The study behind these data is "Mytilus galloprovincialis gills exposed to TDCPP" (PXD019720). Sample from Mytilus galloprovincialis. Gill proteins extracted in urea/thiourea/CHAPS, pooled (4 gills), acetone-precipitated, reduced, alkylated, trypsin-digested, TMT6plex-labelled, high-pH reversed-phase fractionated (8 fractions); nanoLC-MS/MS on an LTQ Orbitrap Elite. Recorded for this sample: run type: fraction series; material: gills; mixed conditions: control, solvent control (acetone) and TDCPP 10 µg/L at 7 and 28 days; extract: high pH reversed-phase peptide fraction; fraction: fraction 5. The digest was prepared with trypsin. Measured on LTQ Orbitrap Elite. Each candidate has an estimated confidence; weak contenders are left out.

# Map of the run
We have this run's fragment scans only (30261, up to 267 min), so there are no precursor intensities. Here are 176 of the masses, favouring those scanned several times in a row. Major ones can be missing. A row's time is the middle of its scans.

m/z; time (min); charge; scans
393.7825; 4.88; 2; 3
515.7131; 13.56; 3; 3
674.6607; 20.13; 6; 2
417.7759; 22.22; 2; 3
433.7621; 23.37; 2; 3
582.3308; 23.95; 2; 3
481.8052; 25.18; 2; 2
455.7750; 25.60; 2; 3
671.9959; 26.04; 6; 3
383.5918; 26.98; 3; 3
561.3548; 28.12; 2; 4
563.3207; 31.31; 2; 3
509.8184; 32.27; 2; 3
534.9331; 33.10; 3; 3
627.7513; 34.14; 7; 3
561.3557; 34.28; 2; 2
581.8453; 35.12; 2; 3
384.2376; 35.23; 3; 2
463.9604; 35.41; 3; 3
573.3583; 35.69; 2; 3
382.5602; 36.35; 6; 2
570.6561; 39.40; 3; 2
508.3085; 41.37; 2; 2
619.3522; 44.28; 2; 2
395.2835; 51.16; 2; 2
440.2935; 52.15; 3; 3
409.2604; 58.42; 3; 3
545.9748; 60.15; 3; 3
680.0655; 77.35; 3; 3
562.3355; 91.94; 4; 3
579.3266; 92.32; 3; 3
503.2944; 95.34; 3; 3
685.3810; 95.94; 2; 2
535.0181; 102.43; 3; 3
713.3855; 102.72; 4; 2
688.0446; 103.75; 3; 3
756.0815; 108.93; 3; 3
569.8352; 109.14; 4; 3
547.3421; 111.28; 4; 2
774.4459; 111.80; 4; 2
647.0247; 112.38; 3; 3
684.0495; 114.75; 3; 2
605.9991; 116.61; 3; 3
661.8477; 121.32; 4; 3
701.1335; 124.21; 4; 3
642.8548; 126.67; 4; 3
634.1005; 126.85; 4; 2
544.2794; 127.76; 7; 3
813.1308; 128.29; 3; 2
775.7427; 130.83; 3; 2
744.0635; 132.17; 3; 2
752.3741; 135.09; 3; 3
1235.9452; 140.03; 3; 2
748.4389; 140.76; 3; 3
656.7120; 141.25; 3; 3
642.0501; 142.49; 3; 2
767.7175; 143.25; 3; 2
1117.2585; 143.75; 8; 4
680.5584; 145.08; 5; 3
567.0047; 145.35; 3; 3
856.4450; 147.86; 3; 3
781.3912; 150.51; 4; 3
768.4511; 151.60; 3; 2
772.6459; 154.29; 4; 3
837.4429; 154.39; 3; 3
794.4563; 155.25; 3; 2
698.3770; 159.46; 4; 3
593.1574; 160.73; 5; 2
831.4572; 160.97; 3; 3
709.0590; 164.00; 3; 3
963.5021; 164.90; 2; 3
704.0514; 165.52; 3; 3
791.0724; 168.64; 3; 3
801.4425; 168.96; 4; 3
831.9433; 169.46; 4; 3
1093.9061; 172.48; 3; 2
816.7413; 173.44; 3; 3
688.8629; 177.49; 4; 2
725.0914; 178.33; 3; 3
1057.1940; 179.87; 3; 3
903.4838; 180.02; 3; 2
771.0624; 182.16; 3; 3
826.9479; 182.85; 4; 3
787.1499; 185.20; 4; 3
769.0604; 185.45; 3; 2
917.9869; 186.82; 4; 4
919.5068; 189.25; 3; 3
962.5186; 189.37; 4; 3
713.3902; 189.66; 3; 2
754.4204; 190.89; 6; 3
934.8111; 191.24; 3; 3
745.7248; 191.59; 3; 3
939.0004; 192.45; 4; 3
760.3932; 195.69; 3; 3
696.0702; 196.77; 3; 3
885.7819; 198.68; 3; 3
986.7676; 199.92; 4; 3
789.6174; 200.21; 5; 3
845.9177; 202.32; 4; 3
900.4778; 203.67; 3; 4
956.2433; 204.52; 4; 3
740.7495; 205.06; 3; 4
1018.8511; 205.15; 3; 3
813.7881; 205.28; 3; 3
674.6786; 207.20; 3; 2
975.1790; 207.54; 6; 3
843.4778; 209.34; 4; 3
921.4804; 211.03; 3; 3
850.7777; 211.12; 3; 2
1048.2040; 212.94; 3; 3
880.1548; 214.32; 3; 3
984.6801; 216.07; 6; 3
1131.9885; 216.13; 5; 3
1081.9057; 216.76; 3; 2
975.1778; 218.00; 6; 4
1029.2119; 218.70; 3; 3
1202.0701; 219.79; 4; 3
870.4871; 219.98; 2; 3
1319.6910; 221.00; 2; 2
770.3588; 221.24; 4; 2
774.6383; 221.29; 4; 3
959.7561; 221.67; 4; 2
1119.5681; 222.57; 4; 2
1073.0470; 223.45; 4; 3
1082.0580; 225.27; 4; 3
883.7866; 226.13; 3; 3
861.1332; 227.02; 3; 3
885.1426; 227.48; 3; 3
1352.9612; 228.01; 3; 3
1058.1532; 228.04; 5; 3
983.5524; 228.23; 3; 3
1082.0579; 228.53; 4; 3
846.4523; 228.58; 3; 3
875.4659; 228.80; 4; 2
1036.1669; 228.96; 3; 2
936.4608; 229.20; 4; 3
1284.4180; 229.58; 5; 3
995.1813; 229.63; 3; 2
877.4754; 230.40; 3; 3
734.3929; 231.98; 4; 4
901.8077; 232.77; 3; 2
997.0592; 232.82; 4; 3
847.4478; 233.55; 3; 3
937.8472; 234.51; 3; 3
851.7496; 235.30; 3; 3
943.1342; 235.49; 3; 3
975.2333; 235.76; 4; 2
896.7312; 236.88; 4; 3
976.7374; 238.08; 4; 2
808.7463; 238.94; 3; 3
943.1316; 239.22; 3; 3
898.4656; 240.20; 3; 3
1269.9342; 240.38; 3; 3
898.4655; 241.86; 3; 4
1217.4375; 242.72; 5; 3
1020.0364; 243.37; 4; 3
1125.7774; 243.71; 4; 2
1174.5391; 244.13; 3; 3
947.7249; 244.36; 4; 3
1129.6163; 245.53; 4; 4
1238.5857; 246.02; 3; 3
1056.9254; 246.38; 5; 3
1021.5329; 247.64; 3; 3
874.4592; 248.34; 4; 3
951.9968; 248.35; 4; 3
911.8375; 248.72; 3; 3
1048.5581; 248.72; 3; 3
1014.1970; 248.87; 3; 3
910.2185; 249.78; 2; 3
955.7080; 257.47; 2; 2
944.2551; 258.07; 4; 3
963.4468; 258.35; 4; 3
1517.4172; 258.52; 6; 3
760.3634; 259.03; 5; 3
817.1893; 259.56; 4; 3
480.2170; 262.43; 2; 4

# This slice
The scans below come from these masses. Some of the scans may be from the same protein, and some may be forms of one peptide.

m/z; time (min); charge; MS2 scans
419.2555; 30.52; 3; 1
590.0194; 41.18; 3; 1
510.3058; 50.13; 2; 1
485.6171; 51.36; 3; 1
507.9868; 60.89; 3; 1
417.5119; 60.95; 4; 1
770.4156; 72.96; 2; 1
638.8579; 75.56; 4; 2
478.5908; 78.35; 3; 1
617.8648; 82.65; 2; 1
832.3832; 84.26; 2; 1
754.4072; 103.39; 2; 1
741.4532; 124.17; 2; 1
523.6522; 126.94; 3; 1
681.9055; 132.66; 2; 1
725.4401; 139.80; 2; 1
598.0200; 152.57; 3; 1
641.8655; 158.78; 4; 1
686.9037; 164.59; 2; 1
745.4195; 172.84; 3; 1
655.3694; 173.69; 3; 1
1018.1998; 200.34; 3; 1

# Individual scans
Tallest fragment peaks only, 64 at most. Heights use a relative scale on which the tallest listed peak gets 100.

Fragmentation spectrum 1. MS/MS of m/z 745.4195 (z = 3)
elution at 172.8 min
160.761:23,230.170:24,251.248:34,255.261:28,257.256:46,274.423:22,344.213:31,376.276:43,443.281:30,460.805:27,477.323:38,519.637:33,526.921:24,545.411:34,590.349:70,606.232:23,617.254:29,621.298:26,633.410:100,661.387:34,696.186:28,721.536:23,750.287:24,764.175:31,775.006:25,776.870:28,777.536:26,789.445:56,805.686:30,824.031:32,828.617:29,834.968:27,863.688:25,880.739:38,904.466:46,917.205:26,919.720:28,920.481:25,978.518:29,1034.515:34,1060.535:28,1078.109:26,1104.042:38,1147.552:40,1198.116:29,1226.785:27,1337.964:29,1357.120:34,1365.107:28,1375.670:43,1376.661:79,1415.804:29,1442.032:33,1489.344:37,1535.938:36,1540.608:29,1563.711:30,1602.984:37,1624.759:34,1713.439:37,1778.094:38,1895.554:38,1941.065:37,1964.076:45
What each peak is: y1 +K[TMT6plex] 376.276, y2 +T 477.323, y4 +GV 633.410, b1 +[TMT6plex]-N 344.213, b2 +V 443.281, b3 +F 590.349, b4 +A 661.387, b5 +Q 789.445, b6 +D 904.466, b8 +EN 1147.552, b10 +ID 1375.670, tag ion 230.170
Shortlist:
1) [TMT6plex]-NVFAQDENIDIIGVTK[TMT6plex] (confidence 99%)

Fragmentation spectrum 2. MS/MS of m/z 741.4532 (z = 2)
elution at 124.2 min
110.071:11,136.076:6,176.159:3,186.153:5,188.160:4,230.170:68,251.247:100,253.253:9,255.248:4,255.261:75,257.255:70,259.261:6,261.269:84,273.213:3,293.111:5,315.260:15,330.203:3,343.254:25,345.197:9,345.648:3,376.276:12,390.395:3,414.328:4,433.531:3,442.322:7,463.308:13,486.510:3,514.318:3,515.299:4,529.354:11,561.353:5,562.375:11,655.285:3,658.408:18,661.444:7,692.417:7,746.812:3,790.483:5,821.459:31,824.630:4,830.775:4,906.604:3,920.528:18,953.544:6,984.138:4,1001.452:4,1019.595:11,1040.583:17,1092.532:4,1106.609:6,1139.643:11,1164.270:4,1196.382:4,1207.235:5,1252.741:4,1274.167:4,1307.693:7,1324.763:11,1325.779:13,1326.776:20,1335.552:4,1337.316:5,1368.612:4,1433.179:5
What each peak is: y1 +K[TMT6plex] 376.276, y2 +S 463.308, y3 +V 562.375, y4 +V 661.444, y5 +E 790.483, y6 +Y 953.544, y7 +S 1040.583, y8 +V 1139.643, b1 +[TMT6plex]-I 343.254, b2 +V 442.322, b3 +S 529.354, b4 +Y 692.417, b5 +E 821.459, b6 +V 920.528, b7 +V 1019.595, a1 315.260, a2 414.328, immonium Y 136.076, tag ion 230.170
Shortlist:
1) [TMT6plex]-IVSYEVVSK[TMT6plex] (confidence 99%)

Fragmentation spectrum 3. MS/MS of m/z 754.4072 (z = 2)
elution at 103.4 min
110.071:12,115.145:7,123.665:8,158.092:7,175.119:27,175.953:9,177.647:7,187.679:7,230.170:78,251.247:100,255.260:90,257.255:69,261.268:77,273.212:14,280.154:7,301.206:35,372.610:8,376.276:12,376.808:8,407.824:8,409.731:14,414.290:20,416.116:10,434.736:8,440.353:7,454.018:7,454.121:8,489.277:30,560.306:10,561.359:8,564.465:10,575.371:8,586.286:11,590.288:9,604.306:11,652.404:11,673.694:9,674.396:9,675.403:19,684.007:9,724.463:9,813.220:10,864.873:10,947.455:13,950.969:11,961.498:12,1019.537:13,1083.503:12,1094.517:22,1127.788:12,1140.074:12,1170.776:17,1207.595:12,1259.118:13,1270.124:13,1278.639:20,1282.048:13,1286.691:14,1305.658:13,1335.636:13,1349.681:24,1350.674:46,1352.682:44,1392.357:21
What each peak is: y1 +R 175.119, y4 +NSI 489.277, y5 +D 604.306, y8 +NQT 947.455, y9 +F 1094.517, y10 +L 1207.595, b1 +[TMT6plex]-A 301.206, b2 +L 414.290, b3 +F 561.359, b4 +N 675.403, b7 +QTD 1019.537, y1-17 158.092, y5-18 586.286, a1 273.212, tag ion 230.170
Shortlist:
1) [TMT6plex]-ALFNQTDNSIR (confidence 99%)

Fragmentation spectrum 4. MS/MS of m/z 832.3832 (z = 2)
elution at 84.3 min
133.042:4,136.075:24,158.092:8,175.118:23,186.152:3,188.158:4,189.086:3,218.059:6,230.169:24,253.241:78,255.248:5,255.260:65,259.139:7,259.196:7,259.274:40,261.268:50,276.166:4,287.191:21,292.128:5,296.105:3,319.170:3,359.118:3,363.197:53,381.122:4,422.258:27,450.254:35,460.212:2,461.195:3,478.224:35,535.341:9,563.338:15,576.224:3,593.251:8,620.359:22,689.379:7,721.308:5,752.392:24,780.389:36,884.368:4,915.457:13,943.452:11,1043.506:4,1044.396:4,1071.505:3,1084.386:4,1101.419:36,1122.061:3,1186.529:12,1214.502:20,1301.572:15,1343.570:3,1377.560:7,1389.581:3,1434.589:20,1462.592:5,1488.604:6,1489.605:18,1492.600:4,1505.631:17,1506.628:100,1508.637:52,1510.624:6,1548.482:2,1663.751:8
What each peak is: y1 +R 175.118, y2 +T 276.166, y3 +S 363.197, y4 +D 478.224, y5 +D 593.251, y6 +Q 721.308, y7 +Y 884.368, y8 +C[Carbamidomethyl] 1044.396, y9 +G 1101.419, y10 +I 1214.502, y11 +Y 1377.560, b1 +[TMT6plex]-G 287.191, b2 +Y 450.254, b3 +I 563.338, b4 +G 620.359, b5 +C[Carbamidomethyl] 780.389, b6 +Y 943.452, b7 +Q 1071.505, b8 +D 1186.529, b9 +D 1301.572, y1-17 158.092, y2-17 259.139, y4-18 460.212, y4-17 461.195, y5-17 576.224, y9-17 1084.386, a1 259.196, a2 422.258, a3 535.341, a5 752.392, a6 915.457, precursor 1663.751, internal-ST 189.086, internal-GC[Carbamidomethyl] 218.059, internal-YQ 292.128, internal-QDD 359.118, internal-GC[Carbamidomethyl]Y 381.122, immonium C(cam) 133.042, immonium Y 136.075, tag ion 230.169
Shortlist:
1) [TMT6plex]-GYIGC[Carbamidomethyl]YQDDSTR (confidence 99%)

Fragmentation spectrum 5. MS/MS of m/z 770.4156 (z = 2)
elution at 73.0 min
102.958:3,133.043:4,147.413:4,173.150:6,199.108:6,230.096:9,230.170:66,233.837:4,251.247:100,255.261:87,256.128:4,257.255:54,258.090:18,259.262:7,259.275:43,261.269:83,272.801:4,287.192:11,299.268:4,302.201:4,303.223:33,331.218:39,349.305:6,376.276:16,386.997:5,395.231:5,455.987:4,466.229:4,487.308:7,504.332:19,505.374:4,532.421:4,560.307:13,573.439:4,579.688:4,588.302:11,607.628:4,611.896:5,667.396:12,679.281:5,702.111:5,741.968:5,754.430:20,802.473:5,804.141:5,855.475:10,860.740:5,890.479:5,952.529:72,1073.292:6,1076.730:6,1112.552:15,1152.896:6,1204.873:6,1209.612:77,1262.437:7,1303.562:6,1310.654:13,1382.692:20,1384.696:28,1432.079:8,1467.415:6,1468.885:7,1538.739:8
What each peak is: y1 +K[TMT6plex] 376.276, y2 +Q 504.332, y3 +Y 667.396, y4 +S 754.430, y5 +T 855.475, y6 +P 952.529, y7 +C[Carbamidomethyl] 1112.552, y8 +P 1209.612, b1 +[TMT6plex]-T 331.218, b3 +PC[Carbamidomethyl] 588.302, y2-17 487.308, a1 303.223, a3 560.307, immonium C(cam) 133.043, tag ion 230.170
Shortlist:
1) [TMT6plex]-TPC[Carbamidomethyl]PTSYQK[TMT6plex] (confidence 99%)

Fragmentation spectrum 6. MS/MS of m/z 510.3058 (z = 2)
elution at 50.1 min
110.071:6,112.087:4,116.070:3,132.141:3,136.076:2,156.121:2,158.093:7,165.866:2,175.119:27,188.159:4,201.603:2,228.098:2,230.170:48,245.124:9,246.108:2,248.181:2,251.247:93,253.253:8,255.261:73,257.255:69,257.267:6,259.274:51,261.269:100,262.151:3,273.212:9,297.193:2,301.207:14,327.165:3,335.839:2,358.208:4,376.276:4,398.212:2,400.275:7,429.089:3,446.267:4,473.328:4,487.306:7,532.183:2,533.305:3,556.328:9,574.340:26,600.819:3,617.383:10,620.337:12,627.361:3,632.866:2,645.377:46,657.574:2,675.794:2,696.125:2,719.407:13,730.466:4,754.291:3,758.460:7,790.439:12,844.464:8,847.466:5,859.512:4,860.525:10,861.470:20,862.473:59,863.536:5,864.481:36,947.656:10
What each peak is: y1 +R 175.119, y2 +S 262.151, y4 +AI 446.267, y5 +S 533.305, y6 +S 620.337, y7 +V 719.407, b1 +[TMT6plex]-A 301.207, b2 +V 400.275, b3 +S 487.306, b4 +S 574.340, b5 +A 645.377, b6 +I 758.460, y1-17 158.093, y2-17 245.124, y3-17 358.208, b4-18 556.328, b5-18 627.361, a1 273.212, a5 617.383, a6 730.466, internal-SSA-18 228.098, internal-SSA 246.108, immonium R-17 112.087, tag ion 230.170
Shortlist:
1) [TMT6plex]-AVSSAISR (confidence 99%)

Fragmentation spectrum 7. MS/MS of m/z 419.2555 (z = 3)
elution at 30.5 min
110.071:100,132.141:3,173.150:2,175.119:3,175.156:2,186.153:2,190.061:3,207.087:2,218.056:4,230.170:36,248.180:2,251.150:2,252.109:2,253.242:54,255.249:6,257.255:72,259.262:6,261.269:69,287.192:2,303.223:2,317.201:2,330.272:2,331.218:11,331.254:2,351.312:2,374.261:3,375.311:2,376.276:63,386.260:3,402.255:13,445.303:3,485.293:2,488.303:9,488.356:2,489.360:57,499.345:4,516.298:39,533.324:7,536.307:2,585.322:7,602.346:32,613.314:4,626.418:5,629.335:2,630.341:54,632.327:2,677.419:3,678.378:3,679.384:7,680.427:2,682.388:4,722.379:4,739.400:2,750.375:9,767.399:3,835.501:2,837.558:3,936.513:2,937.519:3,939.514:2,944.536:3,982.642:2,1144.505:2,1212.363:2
What each peak is: y1 +K[TMT6plex] 376.276, y2 +L 489.360, y3 +H 626.418, b1 +[TMT6plex]-T 331.218, b2 +A 402.255, b3 +N 516.298, b4 +N 630.341, b5 +H 767.399, b4-17 613.314, b5-17 750.375, a1 303.223, a2 374.261, a3 488.303, a4 602.346, a5 739.400, internal-HL 251.150, internal-NH 252.109, immonium H 110.071, tag ion 230.170
Shortlist:
1) [TMT6plex]-TANNHLK[TMT6plex] (confidence 99%)

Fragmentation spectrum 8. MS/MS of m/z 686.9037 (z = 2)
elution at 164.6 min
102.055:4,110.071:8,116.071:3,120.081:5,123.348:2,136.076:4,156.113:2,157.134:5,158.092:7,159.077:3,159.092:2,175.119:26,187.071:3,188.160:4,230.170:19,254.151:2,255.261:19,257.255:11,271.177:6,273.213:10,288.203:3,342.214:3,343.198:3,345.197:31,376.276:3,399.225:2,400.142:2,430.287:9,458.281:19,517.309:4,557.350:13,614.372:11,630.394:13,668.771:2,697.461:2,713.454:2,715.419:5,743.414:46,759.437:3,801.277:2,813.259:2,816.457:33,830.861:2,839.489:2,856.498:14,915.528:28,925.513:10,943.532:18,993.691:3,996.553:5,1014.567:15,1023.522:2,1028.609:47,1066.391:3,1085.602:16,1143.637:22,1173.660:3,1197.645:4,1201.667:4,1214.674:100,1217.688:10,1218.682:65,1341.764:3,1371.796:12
What each peak is: y1 +R 175.119, y2 +I 288.203, y5 +SAA 517.309, y6 +L 630.394, y7 +E 759.437, y8 +G 816.457, y9 +V 915.528, y10 +L 1028.609, b1 +[TMT6plex]-D 345.197, b2 +L 458.281, b3 +V 557.350, b4 +G 614.372, b5 +E 743.414, b6 +L 856.498, b7 +S 943.532, b8 +A 1014.567, b9 +A 1085.602, y1-17 158.092, y2-17 271.177, y3-17 342.214, b7-18 925.513, b8-18 996.553, a2 430.287, a5 715.419, internal-SA 159.077, internal-GE 187.071, internal-LSAA 343.198, internal-LVGE 399.225, immonium E 102.055, tag ion 230.170
Shortlist:
1) [TMT6plex]-DLVGELSAAIR (confidence 99%)

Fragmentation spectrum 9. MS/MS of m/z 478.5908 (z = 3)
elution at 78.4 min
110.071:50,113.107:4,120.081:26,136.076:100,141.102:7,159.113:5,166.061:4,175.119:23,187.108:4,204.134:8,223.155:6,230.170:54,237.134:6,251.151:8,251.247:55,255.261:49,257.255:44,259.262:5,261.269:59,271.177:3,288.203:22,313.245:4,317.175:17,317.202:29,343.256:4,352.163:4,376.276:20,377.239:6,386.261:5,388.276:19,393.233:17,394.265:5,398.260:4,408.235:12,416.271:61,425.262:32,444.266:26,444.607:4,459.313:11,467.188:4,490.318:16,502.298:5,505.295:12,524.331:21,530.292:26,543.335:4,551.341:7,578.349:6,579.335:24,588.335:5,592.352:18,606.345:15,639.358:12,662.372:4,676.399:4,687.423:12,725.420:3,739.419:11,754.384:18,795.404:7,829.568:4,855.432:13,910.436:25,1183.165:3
What each peak is: y1 +R 175.119, y2 +L 288.203, y3 +H 425.262, y4 +V 524.331, y5 +D 639.358, y6 +D 754.384, y7 +T 855.432, b1 +[TMT6plex]-S 317.202, b2 +V 416.271, b3 +Y 579.335, b5 +TD 795.404, b6 +D 910.436, y2-17 271.177, y3-17 408.235, b2-18 398.260, b4-18 662.372, a2 388.276, a3 551.341, internal-HL-28 223.155, internal-VH 237.134, internal-HL 251.151, internal-DVH 352.163, internal-DDVH 467.188, immonium H 110.071, immonium Y 136.076, tag ion 230.170
Shortlist:
1) [TMT6plex]-SVYTDDVHLR (confidence 99%)

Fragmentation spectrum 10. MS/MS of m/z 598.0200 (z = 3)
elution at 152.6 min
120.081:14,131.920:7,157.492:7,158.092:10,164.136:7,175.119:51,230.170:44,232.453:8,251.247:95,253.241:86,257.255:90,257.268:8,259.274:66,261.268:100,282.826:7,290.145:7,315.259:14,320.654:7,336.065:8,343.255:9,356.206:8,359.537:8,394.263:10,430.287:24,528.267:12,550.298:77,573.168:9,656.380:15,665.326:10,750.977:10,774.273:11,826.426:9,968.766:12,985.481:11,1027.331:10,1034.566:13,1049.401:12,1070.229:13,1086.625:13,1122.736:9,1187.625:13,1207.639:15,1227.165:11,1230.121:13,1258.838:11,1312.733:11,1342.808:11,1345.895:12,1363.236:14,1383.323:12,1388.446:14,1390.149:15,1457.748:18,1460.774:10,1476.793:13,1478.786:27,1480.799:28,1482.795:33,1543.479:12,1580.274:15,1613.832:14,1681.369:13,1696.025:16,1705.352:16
What each peak is: no ion series assigned
Shortlist: unidentified

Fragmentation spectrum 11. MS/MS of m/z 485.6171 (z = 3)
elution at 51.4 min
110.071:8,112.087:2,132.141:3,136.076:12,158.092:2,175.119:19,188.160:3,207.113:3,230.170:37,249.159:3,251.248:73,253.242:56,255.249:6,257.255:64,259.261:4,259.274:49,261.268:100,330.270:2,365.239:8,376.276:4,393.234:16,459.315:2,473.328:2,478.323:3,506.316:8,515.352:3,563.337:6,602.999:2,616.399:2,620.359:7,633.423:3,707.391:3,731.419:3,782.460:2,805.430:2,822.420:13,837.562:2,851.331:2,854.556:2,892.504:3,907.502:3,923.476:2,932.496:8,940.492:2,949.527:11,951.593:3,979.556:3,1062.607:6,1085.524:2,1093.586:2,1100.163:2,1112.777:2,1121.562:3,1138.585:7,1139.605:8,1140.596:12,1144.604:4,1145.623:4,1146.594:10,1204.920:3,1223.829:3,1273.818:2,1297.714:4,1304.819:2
What each peak is: y1 +R 175.119, y3 +TK[TMT6plex] 633.423, y6 +GSD 892.504, y7 +G 949.527, y8 +I 1062.607, b1 +[TMT6plex]-Y 393.234, b2 +I 506.316, b3 +G 563.337, b4 +G 620.359, b5 +S 707.391, b6 +D 822.420, y1-17 158.092, y2-17 515.352, y3-17 616.399, y4-17 731.419, y7-17 932.496, a1 365.239, a2 478.323, immonium R-17 112.087, immonium Y 136.076, tag ion 230.170
Shortlist:
1) [TMT6plex]-YIGGSDTK[TMT6plex]R (confidence 99%)

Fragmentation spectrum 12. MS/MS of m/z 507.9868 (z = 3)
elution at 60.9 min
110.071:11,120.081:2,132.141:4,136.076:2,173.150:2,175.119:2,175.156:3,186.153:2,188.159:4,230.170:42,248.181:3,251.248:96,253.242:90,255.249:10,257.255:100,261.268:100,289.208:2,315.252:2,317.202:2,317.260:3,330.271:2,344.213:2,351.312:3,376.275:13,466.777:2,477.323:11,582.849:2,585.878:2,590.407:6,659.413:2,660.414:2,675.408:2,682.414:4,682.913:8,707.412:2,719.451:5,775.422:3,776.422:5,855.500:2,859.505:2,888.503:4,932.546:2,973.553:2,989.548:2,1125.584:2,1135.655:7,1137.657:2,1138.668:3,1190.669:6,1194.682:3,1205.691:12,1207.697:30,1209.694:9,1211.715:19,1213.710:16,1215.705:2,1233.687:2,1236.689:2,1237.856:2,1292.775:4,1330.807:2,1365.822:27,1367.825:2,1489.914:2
What each peak is: y1 +K[TMT6plex] 376.275, y2 +T 477.323, y3 +I 590.407, y4 +E 719.451, b1 +[TMT6plex]-S 317.202, b4 +K[TMT6plex]EE 932.546, b4(2+) 466.777, a1 289.208, tag ion 230.170
Shortlist:
1) [TMT6plex]-SK[TMT6plex]EEITK[TMT6plex] (confidence 85%)

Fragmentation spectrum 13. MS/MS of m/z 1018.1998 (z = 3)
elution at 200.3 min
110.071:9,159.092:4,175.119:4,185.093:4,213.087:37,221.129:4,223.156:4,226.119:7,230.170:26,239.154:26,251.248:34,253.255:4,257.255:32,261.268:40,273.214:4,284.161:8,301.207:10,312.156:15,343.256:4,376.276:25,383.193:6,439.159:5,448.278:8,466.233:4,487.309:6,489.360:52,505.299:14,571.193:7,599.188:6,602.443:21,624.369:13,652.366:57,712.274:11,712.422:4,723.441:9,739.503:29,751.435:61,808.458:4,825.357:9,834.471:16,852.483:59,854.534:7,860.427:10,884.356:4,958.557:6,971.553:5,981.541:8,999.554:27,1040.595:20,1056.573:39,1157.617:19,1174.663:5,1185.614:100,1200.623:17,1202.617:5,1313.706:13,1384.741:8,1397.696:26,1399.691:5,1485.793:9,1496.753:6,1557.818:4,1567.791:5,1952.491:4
What each peak is: y1 +K[TMT6plex] 376.276, y2 +I 489.360, y3 +I 602.443, y4 +H 739.503, y5 +D 854.534, y7 +GE 1040.595, y8 +C[Carbamidomethyl] 1200.623, y9 +L 1313.706, y10 +A 1384.741, y11 +T 1485.793, b1 +[TMT6plex]-A 301.207, b2 +F 448.278, b3 +G 505.299, b4 +F 652.366, b5 +V 751.435, b6 +T 852.483, b7 +F 999.554, b8 +G 1056.573, b9 +E 1185.614, b11 +PD 1397.696, b12 +V 1496.753, b13 +A 1567.791, b6-18 834.471, b7-18 981.541, a1 273.214, a4 624.369, a5 723.441, a7 971.553, a9 1157.617, internal-PD-28 185.093, internal-PD 213.087, internal-PDV 312.156, internal-PDVA 383.193, internal-GEDH 439.159, immonium H 110.071, tag ion 230.170
Shortlist:
1) [TMT6plex]-AFGFVTFGEPDVATALC[Carbamidomethyl]GEDHIIK[TMT6plex] (confidence 99%)

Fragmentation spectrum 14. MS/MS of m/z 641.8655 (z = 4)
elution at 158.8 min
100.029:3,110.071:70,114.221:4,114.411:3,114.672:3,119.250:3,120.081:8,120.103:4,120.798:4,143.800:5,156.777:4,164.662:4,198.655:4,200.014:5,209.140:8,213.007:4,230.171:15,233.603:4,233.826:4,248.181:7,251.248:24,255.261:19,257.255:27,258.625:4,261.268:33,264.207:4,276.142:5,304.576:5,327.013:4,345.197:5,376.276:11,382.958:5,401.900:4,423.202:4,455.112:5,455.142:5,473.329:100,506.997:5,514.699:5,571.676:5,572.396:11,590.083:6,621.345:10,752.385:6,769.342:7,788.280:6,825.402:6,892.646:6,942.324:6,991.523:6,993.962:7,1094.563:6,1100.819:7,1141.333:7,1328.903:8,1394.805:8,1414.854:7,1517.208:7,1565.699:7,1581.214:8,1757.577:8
What each peak is: y1 +K[TMT6plex] 376.276, y2 +P 473.329, y3 +V 572.396, b1 +[TMT6plex]-D 345.197, b3 +YL 621.345, b4 +M 752.385, immonium H 110.071, immonium F 120.081, tag ion 230.171
Shortlist:
1) [TMT6plex]-DYLMEK[TMT6plex]DFIEIHVPK[TMT6plex] (confidence 90%)

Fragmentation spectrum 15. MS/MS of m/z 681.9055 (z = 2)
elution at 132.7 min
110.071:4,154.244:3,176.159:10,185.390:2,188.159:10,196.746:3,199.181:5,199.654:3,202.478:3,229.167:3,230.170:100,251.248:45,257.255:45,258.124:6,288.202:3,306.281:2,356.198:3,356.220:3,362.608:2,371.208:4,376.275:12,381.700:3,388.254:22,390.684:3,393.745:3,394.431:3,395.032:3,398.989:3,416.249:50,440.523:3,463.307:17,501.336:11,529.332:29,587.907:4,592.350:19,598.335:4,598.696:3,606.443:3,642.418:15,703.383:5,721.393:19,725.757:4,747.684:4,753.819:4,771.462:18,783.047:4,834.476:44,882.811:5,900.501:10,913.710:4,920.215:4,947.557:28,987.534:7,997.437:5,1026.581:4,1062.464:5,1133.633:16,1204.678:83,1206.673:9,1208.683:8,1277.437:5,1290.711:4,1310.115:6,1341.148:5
What each peak is: y1 +K[TMT6plex] 376.275, y2 +S 463.307, y3 +E 592.350, y4 +E 721.393, y5 +I 834.476, y6 +I 947.557, b1 +[TMT6plex]-W 416.249, b2 +I 529.332, b3 +I 642.418, b4 +E 771.462, b5 +E 900.501, b6 +S 987.534, y4-18 703.383, a1 388.254, a2 501.336, internal-IIE 356.220, tag ion 230.170
Shortlist:
1) [TMT6plex]-WIIEESK[TMT6plex] (confidence 99%)

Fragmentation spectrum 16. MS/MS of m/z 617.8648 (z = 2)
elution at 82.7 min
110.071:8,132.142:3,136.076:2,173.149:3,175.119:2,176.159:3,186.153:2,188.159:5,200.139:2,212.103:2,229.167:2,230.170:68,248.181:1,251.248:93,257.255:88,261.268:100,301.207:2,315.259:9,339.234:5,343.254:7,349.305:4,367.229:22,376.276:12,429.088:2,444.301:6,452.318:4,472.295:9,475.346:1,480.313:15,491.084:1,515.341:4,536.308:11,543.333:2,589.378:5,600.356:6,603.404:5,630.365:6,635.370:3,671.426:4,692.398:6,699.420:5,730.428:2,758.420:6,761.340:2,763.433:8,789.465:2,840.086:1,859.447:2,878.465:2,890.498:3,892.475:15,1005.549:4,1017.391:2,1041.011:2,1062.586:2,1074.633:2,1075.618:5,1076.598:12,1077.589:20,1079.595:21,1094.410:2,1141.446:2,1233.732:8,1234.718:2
What each peak is: y1 +K[TMT6plex] 376.276, y2 +C[Carbamidomethyl] 536.308, y3 +V 635.370, y4 +G 692.398, y5 +A 763.433, y6 +E 892.475, b1 +[TMT6plex]-I 343.254, b2 +E 472.295, b3 +A 543.333, b4 +G 600.356, b5 +V 699.420, b6 +C[Carbamidomethyl] 859.447, a1 315.259, a2 444.301, a3 515.341, a5 671.426, precursor 1234.718, tag ion 230.170
Shortlist:
1) [TMT6plex]-IEAGVC[Carbamidomethyl]K[TMT6plex] (confidence 99%)

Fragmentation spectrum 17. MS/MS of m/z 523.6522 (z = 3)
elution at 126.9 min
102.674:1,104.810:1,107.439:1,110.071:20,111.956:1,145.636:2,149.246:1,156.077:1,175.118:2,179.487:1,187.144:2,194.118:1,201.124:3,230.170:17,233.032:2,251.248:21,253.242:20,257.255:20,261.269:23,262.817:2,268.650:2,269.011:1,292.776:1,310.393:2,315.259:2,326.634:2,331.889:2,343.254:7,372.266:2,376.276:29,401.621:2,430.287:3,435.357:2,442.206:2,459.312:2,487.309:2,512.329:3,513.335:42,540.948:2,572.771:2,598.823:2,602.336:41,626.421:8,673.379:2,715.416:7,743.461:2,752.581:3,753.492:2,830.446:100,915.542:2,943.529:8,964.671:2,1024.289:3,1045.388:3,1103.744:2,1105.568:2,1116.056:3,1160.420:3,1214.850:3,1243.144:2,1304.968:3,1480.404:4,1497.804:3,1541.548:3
What each peak is: y1 +K[TMT6plex] 376.276, y2 +H 513.335, y3 +I 626.421, b1 +[TMT6plex]-L 343.254, b2 +S 430.287, b3 +G 487.309, b4 +D 602.336, b5 +I 715.416, b6 +D 830.446, b7 +L 943.529, a1 315.259, a3 459.312, a7 915.542, immonium H 110.071, tag ion 230.170
Shortlist:
1) [TMT6plex]-LSGDIDLIHK[TMT6plex] (confidence 99%)

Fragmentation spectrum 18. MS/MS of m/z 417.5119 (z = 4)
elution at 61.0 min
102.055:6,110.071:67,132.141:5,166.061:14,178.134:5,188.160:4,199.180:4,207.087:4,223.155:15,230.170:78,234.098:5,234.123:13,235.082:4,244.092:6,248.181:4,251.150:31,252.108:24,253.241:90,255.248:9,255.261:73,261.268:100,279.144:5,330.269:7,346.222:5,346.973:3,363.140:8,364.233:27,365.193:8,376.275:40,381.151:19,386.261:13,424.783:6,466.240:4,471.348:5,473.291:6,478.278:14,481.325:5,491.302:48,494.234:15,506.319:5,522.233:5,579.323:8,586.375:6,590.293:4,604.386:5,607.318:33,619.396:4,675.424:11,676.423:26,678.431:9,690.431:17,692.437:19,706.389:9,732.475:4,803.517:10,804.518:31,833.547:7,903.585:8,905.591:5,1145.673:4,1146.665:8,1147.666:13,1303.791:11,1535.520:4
What each peak is: y1 +K[TMT6plex] 376.275, y2 +D 491.302, y3(2+) +K[TMT6plex] 424.783, y4(2+) +L 481.325, y7 +NEV 1303.791, b3 +ILH 364.233, b4 +N 478.278, b5 +E 607.318, b6 +V 706.389, y2-18 473.291, y6-18(2+) 586.375, b3-18 346.222, b5-17 590.293, a2 199.180, a5 579.323, internal-HNE-18 363.140, internal-LHN 365.193, internal-HNE 381.151, internal-LHNE 494.234, immonium E 102.055, immonium H 110.071, tag ion 230.170
Shortlist:
1) ILHNEVLK[TMT6plex]DK[TMT6plex] (confidence 95%)

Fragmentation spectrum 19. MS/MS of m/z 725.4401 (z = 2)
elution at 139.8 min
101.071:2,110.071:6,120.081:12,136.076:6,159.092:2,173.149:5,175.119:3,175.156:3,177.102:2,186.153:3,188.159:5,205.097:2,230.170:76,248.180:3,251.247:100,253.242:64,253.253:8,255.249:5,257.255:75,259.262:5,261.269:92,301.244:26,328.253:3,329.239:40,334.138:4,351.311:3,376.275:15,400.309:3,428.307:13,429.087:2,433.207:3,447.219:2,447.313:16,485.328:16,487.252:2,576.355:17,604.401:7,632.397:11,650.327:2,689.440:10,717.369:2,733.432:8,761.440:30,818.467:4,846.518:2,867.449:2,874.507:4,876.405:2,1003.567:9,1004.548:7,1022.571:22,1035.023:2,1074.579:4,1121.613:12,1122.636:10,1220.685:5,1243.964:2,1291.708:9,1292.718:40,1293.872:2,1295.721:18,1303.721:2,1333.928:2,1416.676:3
What each peak is: y1 +K[TMT6plex] 376.275, y2 +A 447.313, y3 +E 576.355, y4 +I 689.440, y7 +GFE 1022.571, b1 +[TMT6plex]-V 329.239, b2 +V 428.307, b3 +G 485.328, b4 +F 632.397, b5 +E 761.440, b7 +IE 1003.567, a1 301.244, a2 400.309, a4 604.401, internal-GFE 334.138, internal-VGFE 433.207, immonium F 120.081, tag ion 230.170
Shortlist:
1) [TMT6plex]-VVGFEIEAK[TMT6plex] (confidence 99%)

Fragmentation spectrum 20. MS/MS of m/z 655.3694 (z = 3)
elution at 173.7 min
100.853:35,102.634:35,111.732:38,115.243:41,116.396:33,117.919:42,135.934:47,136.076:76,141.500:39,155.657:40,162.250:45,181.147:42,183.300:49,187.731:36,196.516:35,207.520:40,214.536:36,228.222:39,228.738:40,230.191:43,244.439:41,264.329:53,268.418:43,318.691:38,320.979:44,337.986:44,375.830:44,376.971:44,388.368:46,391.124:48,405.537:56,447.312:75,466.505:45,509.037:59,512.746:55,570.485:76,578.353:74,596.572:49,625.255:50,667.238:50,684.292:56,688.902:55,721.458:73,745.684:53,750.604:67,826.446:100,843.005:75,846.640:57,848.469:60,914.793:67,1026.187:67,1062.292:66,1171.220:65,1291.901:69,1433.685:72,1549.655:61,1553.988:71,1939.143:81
What each peak is: y2 +AK[TMT6plex] 447.312, y3 +M 578.353, b6 826.446, immonium Y 136.076
Shortlist:
1) [TMT6plex]-LPEAGEYALNVMAK[TMT6plex] (confidence 60%)

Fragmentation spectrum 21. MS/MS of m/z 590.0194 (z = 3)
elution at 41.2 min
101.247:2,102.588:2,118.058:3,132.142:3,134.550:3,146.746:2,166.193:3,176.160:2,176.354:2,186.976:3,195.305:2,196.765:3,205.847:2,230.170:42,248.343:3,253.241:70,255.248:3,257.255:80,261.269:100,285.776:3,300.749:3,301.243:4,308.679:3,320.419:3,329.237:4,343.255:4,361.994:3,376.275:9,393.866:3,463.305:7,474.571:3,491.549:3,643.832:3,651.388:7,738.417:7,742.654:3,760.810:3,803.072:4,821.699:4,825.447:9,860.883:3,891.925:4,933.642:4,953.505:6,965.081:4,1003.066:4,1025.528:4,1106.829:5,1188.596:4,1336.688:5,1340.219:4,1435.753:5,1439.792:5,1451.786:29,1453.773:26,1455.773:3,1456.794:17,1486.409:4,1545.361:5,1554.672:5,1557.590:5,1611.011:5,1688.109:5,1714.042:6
What each peak is: y1 +K[TMT6plex] 376.275, y2 +S 463.305, y4 +TS 651.388, y5 +S 738.417, y6 +S 825.447, y7 +Q 953.505, y9 +K[TMT6plex]E 1439.792, b1 +[TMT6plex]-V 329.237, a1 301.243, tag ion 230.170
Shortlist:
1) [TMT6plex]-VK[TMT6plex]EQSSTSSK[TMT6plex] (confidence 90%)

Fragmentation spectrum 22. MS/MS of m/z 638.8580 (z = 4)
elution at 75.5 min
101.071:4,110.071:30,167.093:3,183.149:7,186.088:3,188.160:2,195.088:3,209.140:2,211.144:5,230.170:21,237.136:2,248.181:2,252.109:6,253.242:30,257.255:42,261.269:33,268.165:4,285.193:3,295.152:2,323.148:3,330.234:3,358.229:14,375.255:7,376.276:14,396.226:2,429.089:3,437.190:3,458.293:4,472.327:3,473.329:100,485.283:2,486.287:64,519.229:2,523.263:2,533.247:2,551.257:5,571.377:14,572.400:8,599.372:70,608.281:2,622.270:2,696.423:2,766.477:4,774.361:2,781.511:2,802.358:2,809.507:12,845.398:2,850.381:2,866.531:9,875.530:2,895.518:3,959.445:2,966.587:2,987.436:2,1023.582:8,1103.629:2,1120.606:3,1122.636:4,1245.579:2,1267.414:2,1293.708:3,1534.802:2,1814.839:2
What each peak is: y1 +K[TMT6plex] 376.276, y2 +P 473.329, y3 +V 572.400, y5 +GH 766.477, y6 +E 895.518, y7 +Q 1023.582, b1 +[TMT6plex]-Q 358.229, b2 +Q 486.287, b3 +I 599.372, b4 +P 696.423, b5 +L 809.507, b6 +G 866.531, b11 1293.708, a1 330.234, a2 458.293, a3 571.377, a5 781.511, internal-GH-28 167.093, internal-IP-28 183.149, internal-GQ 186.088, internal-GH 195.088, internal-HV-28 209.140, internal-IP 211.144, internal-HV 237.136, internal-GGH 252.109, internal-PLG 268.165, internal-AGGH 323.148, internal-PLGQ 396.226, immonium Q 101.071, immonium H 110.071, tag ion 230.170
Shortlist:
1) [TMT6plex]-QQIPLGQNAGGHVQEGHVPK[TMT6plex] (confidence 99%)

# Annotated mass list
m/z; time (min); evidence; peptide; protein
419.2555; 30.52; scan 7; [TMT6plex]-TANNHLK[TMT6plex]; Histone H1/5 (A0A8B6ETA9)
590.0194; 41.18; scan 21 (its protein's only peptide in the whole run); [TMT6plex]-VK[TMT6plex]EQSSTSSK[TMT6plex]; UNC-45/Cro1/She4 central domain-containing protein (A0A8B6ECI2) (rests on one peptide)
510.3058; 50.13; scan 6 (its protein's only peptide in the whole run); [TMT6plex]-AVSSAISR; VWFA domain-containing protein (A0A8B6HQZ2) (rests on one peptide)
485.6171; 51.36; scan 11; [TMT6plex]-YIGGSDTK[TMT6plex]R; a variant or close relative of Mannose receptor, C type (A0A8B6DT42)
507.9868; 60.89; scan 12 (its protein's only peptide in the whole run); [TMT6plex]-SK[TMT6plex]EEITK[TMT6plex]; Probable D-lactate dehydrogenase, mitochondrial (A0A8B6G707) (rests on one peptide)
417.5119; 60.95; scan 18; ILHNEVLK[TMT6plex]DK[TMT6plex]; WSC domain-containing protein (A0A8B6CJD5)
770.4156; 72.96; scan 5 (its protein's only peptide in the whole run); [TMT6plex]-TPC[Carbamidomethyl]PTSYQK[TMT6plex]; Protein pitchfork (A0A8B6C3X9) (rests on one peptide)
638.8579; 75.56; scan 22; [TMT6plex]-QQIPLGQNAGGHVQEGHVPK[TMT6plex]; Golgi apparatus protein 1 (A0A8B6HJY5)
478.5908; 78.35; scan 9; [TMT6plex]-SVYTDDVHLR; Uncharacterized protein (A0A8B6E764)
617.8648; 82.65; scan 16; [TMT6plex]-IEAGVC[Carbamidomethyl]K[TMT6plex]; Aspartate--tRNA ligase, cytoplasmic (A0A8B6CA44)
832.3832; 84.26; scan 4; [TMT6plex]-GYIGC[Carbamidomethyl]YQDDSTR; WSC domain-containing protein (A0A8B6CJD5)
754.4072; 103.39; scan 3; [TMT6plex]-ALFNQTDNSIR; Uncharacterized protein (A0A8B6E764)
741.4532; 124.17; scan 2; [TMT6plex]-IVSYEVVSK[TMT6plex]; KY-like immunoglobulin-like domain-containing protein (A0A8B6E6F7)
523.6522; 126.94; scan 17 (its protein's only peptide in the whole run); [TMT6plex]-LSGDIDLIHK[TMT6plex]; Huntingtin interacting protein 1 (A0A8B6DSU3) (rests on one peptide)
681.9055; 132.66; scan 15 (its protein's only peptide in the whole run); [TMT6plex]-WIIEESK[TMT6plex]; Fibrinogen C-terminal domain-containing protein (A0A8B6H0A6) (rests on one peptide)
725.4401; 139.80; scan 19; [TMT6plex]-VVGFEIEAK[TMT6plex]; Transmembrane 9 superfamily member (A0A8B6BSY8)
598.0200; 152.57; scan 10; unassigned; -
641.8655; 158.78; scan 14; [TMT6plex]-DYLMEK[TMT6plex]DFIEIHVPK[TMT6plex]; Aspartate--tRNA ligase, cytoplasmic (A0A8B6CA44)
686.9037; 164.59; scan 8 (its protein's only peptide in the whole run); [TMT6plex]-DLVGELSAAIR; alpha-L-fucosidase (A0A8B6BGS5) (rests on one peptide)
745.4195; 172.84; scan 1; [TMT6plex]-NVFAQDENIDIIGVTK[TMT6plex]; Large subunit ribosomal protein L3e (A0A8B6D622)
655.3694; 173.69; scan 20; [TMT6plex]-LPEAGEYALNVMAK[TMT6plex] (uncertain); KY-like immunoglobulin-like domain-containing protein (A0A8B6E6F7), if the peptide is right
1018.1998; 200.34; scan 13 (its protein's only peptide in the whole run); [TMT6plex]-AFGFVTFGEPDVATALC[Carbamidomethyl]GEDHIIK[TMT6plex]; a variant or close relative of TAR DNA-binding protein 43 (A0A8B6BXQ6) (rests on one peptide)

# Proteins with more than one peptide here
- Scans 3 and 9: 2 peptides of Uncharacterized protein (MGAL_10B000692, A0A8B6E764). These scans cover residues 98-108 and 307-316 of its 361 residues.
- Scans 4 and 18: 2 peptides of WSC domain-containing protein (MGAL_10B078032, A0A8B6CJD5). These scans cover residues 359-368 and 437-448 of its 975 residues.
- Scans 14 and 16: 2 peptides of Aspartate--tRNA ligase, cytoplasmic (MGAL_10B051379, A0A8B6CA44). These scans cover residues 98-104 and 108-122 of its 401 residues.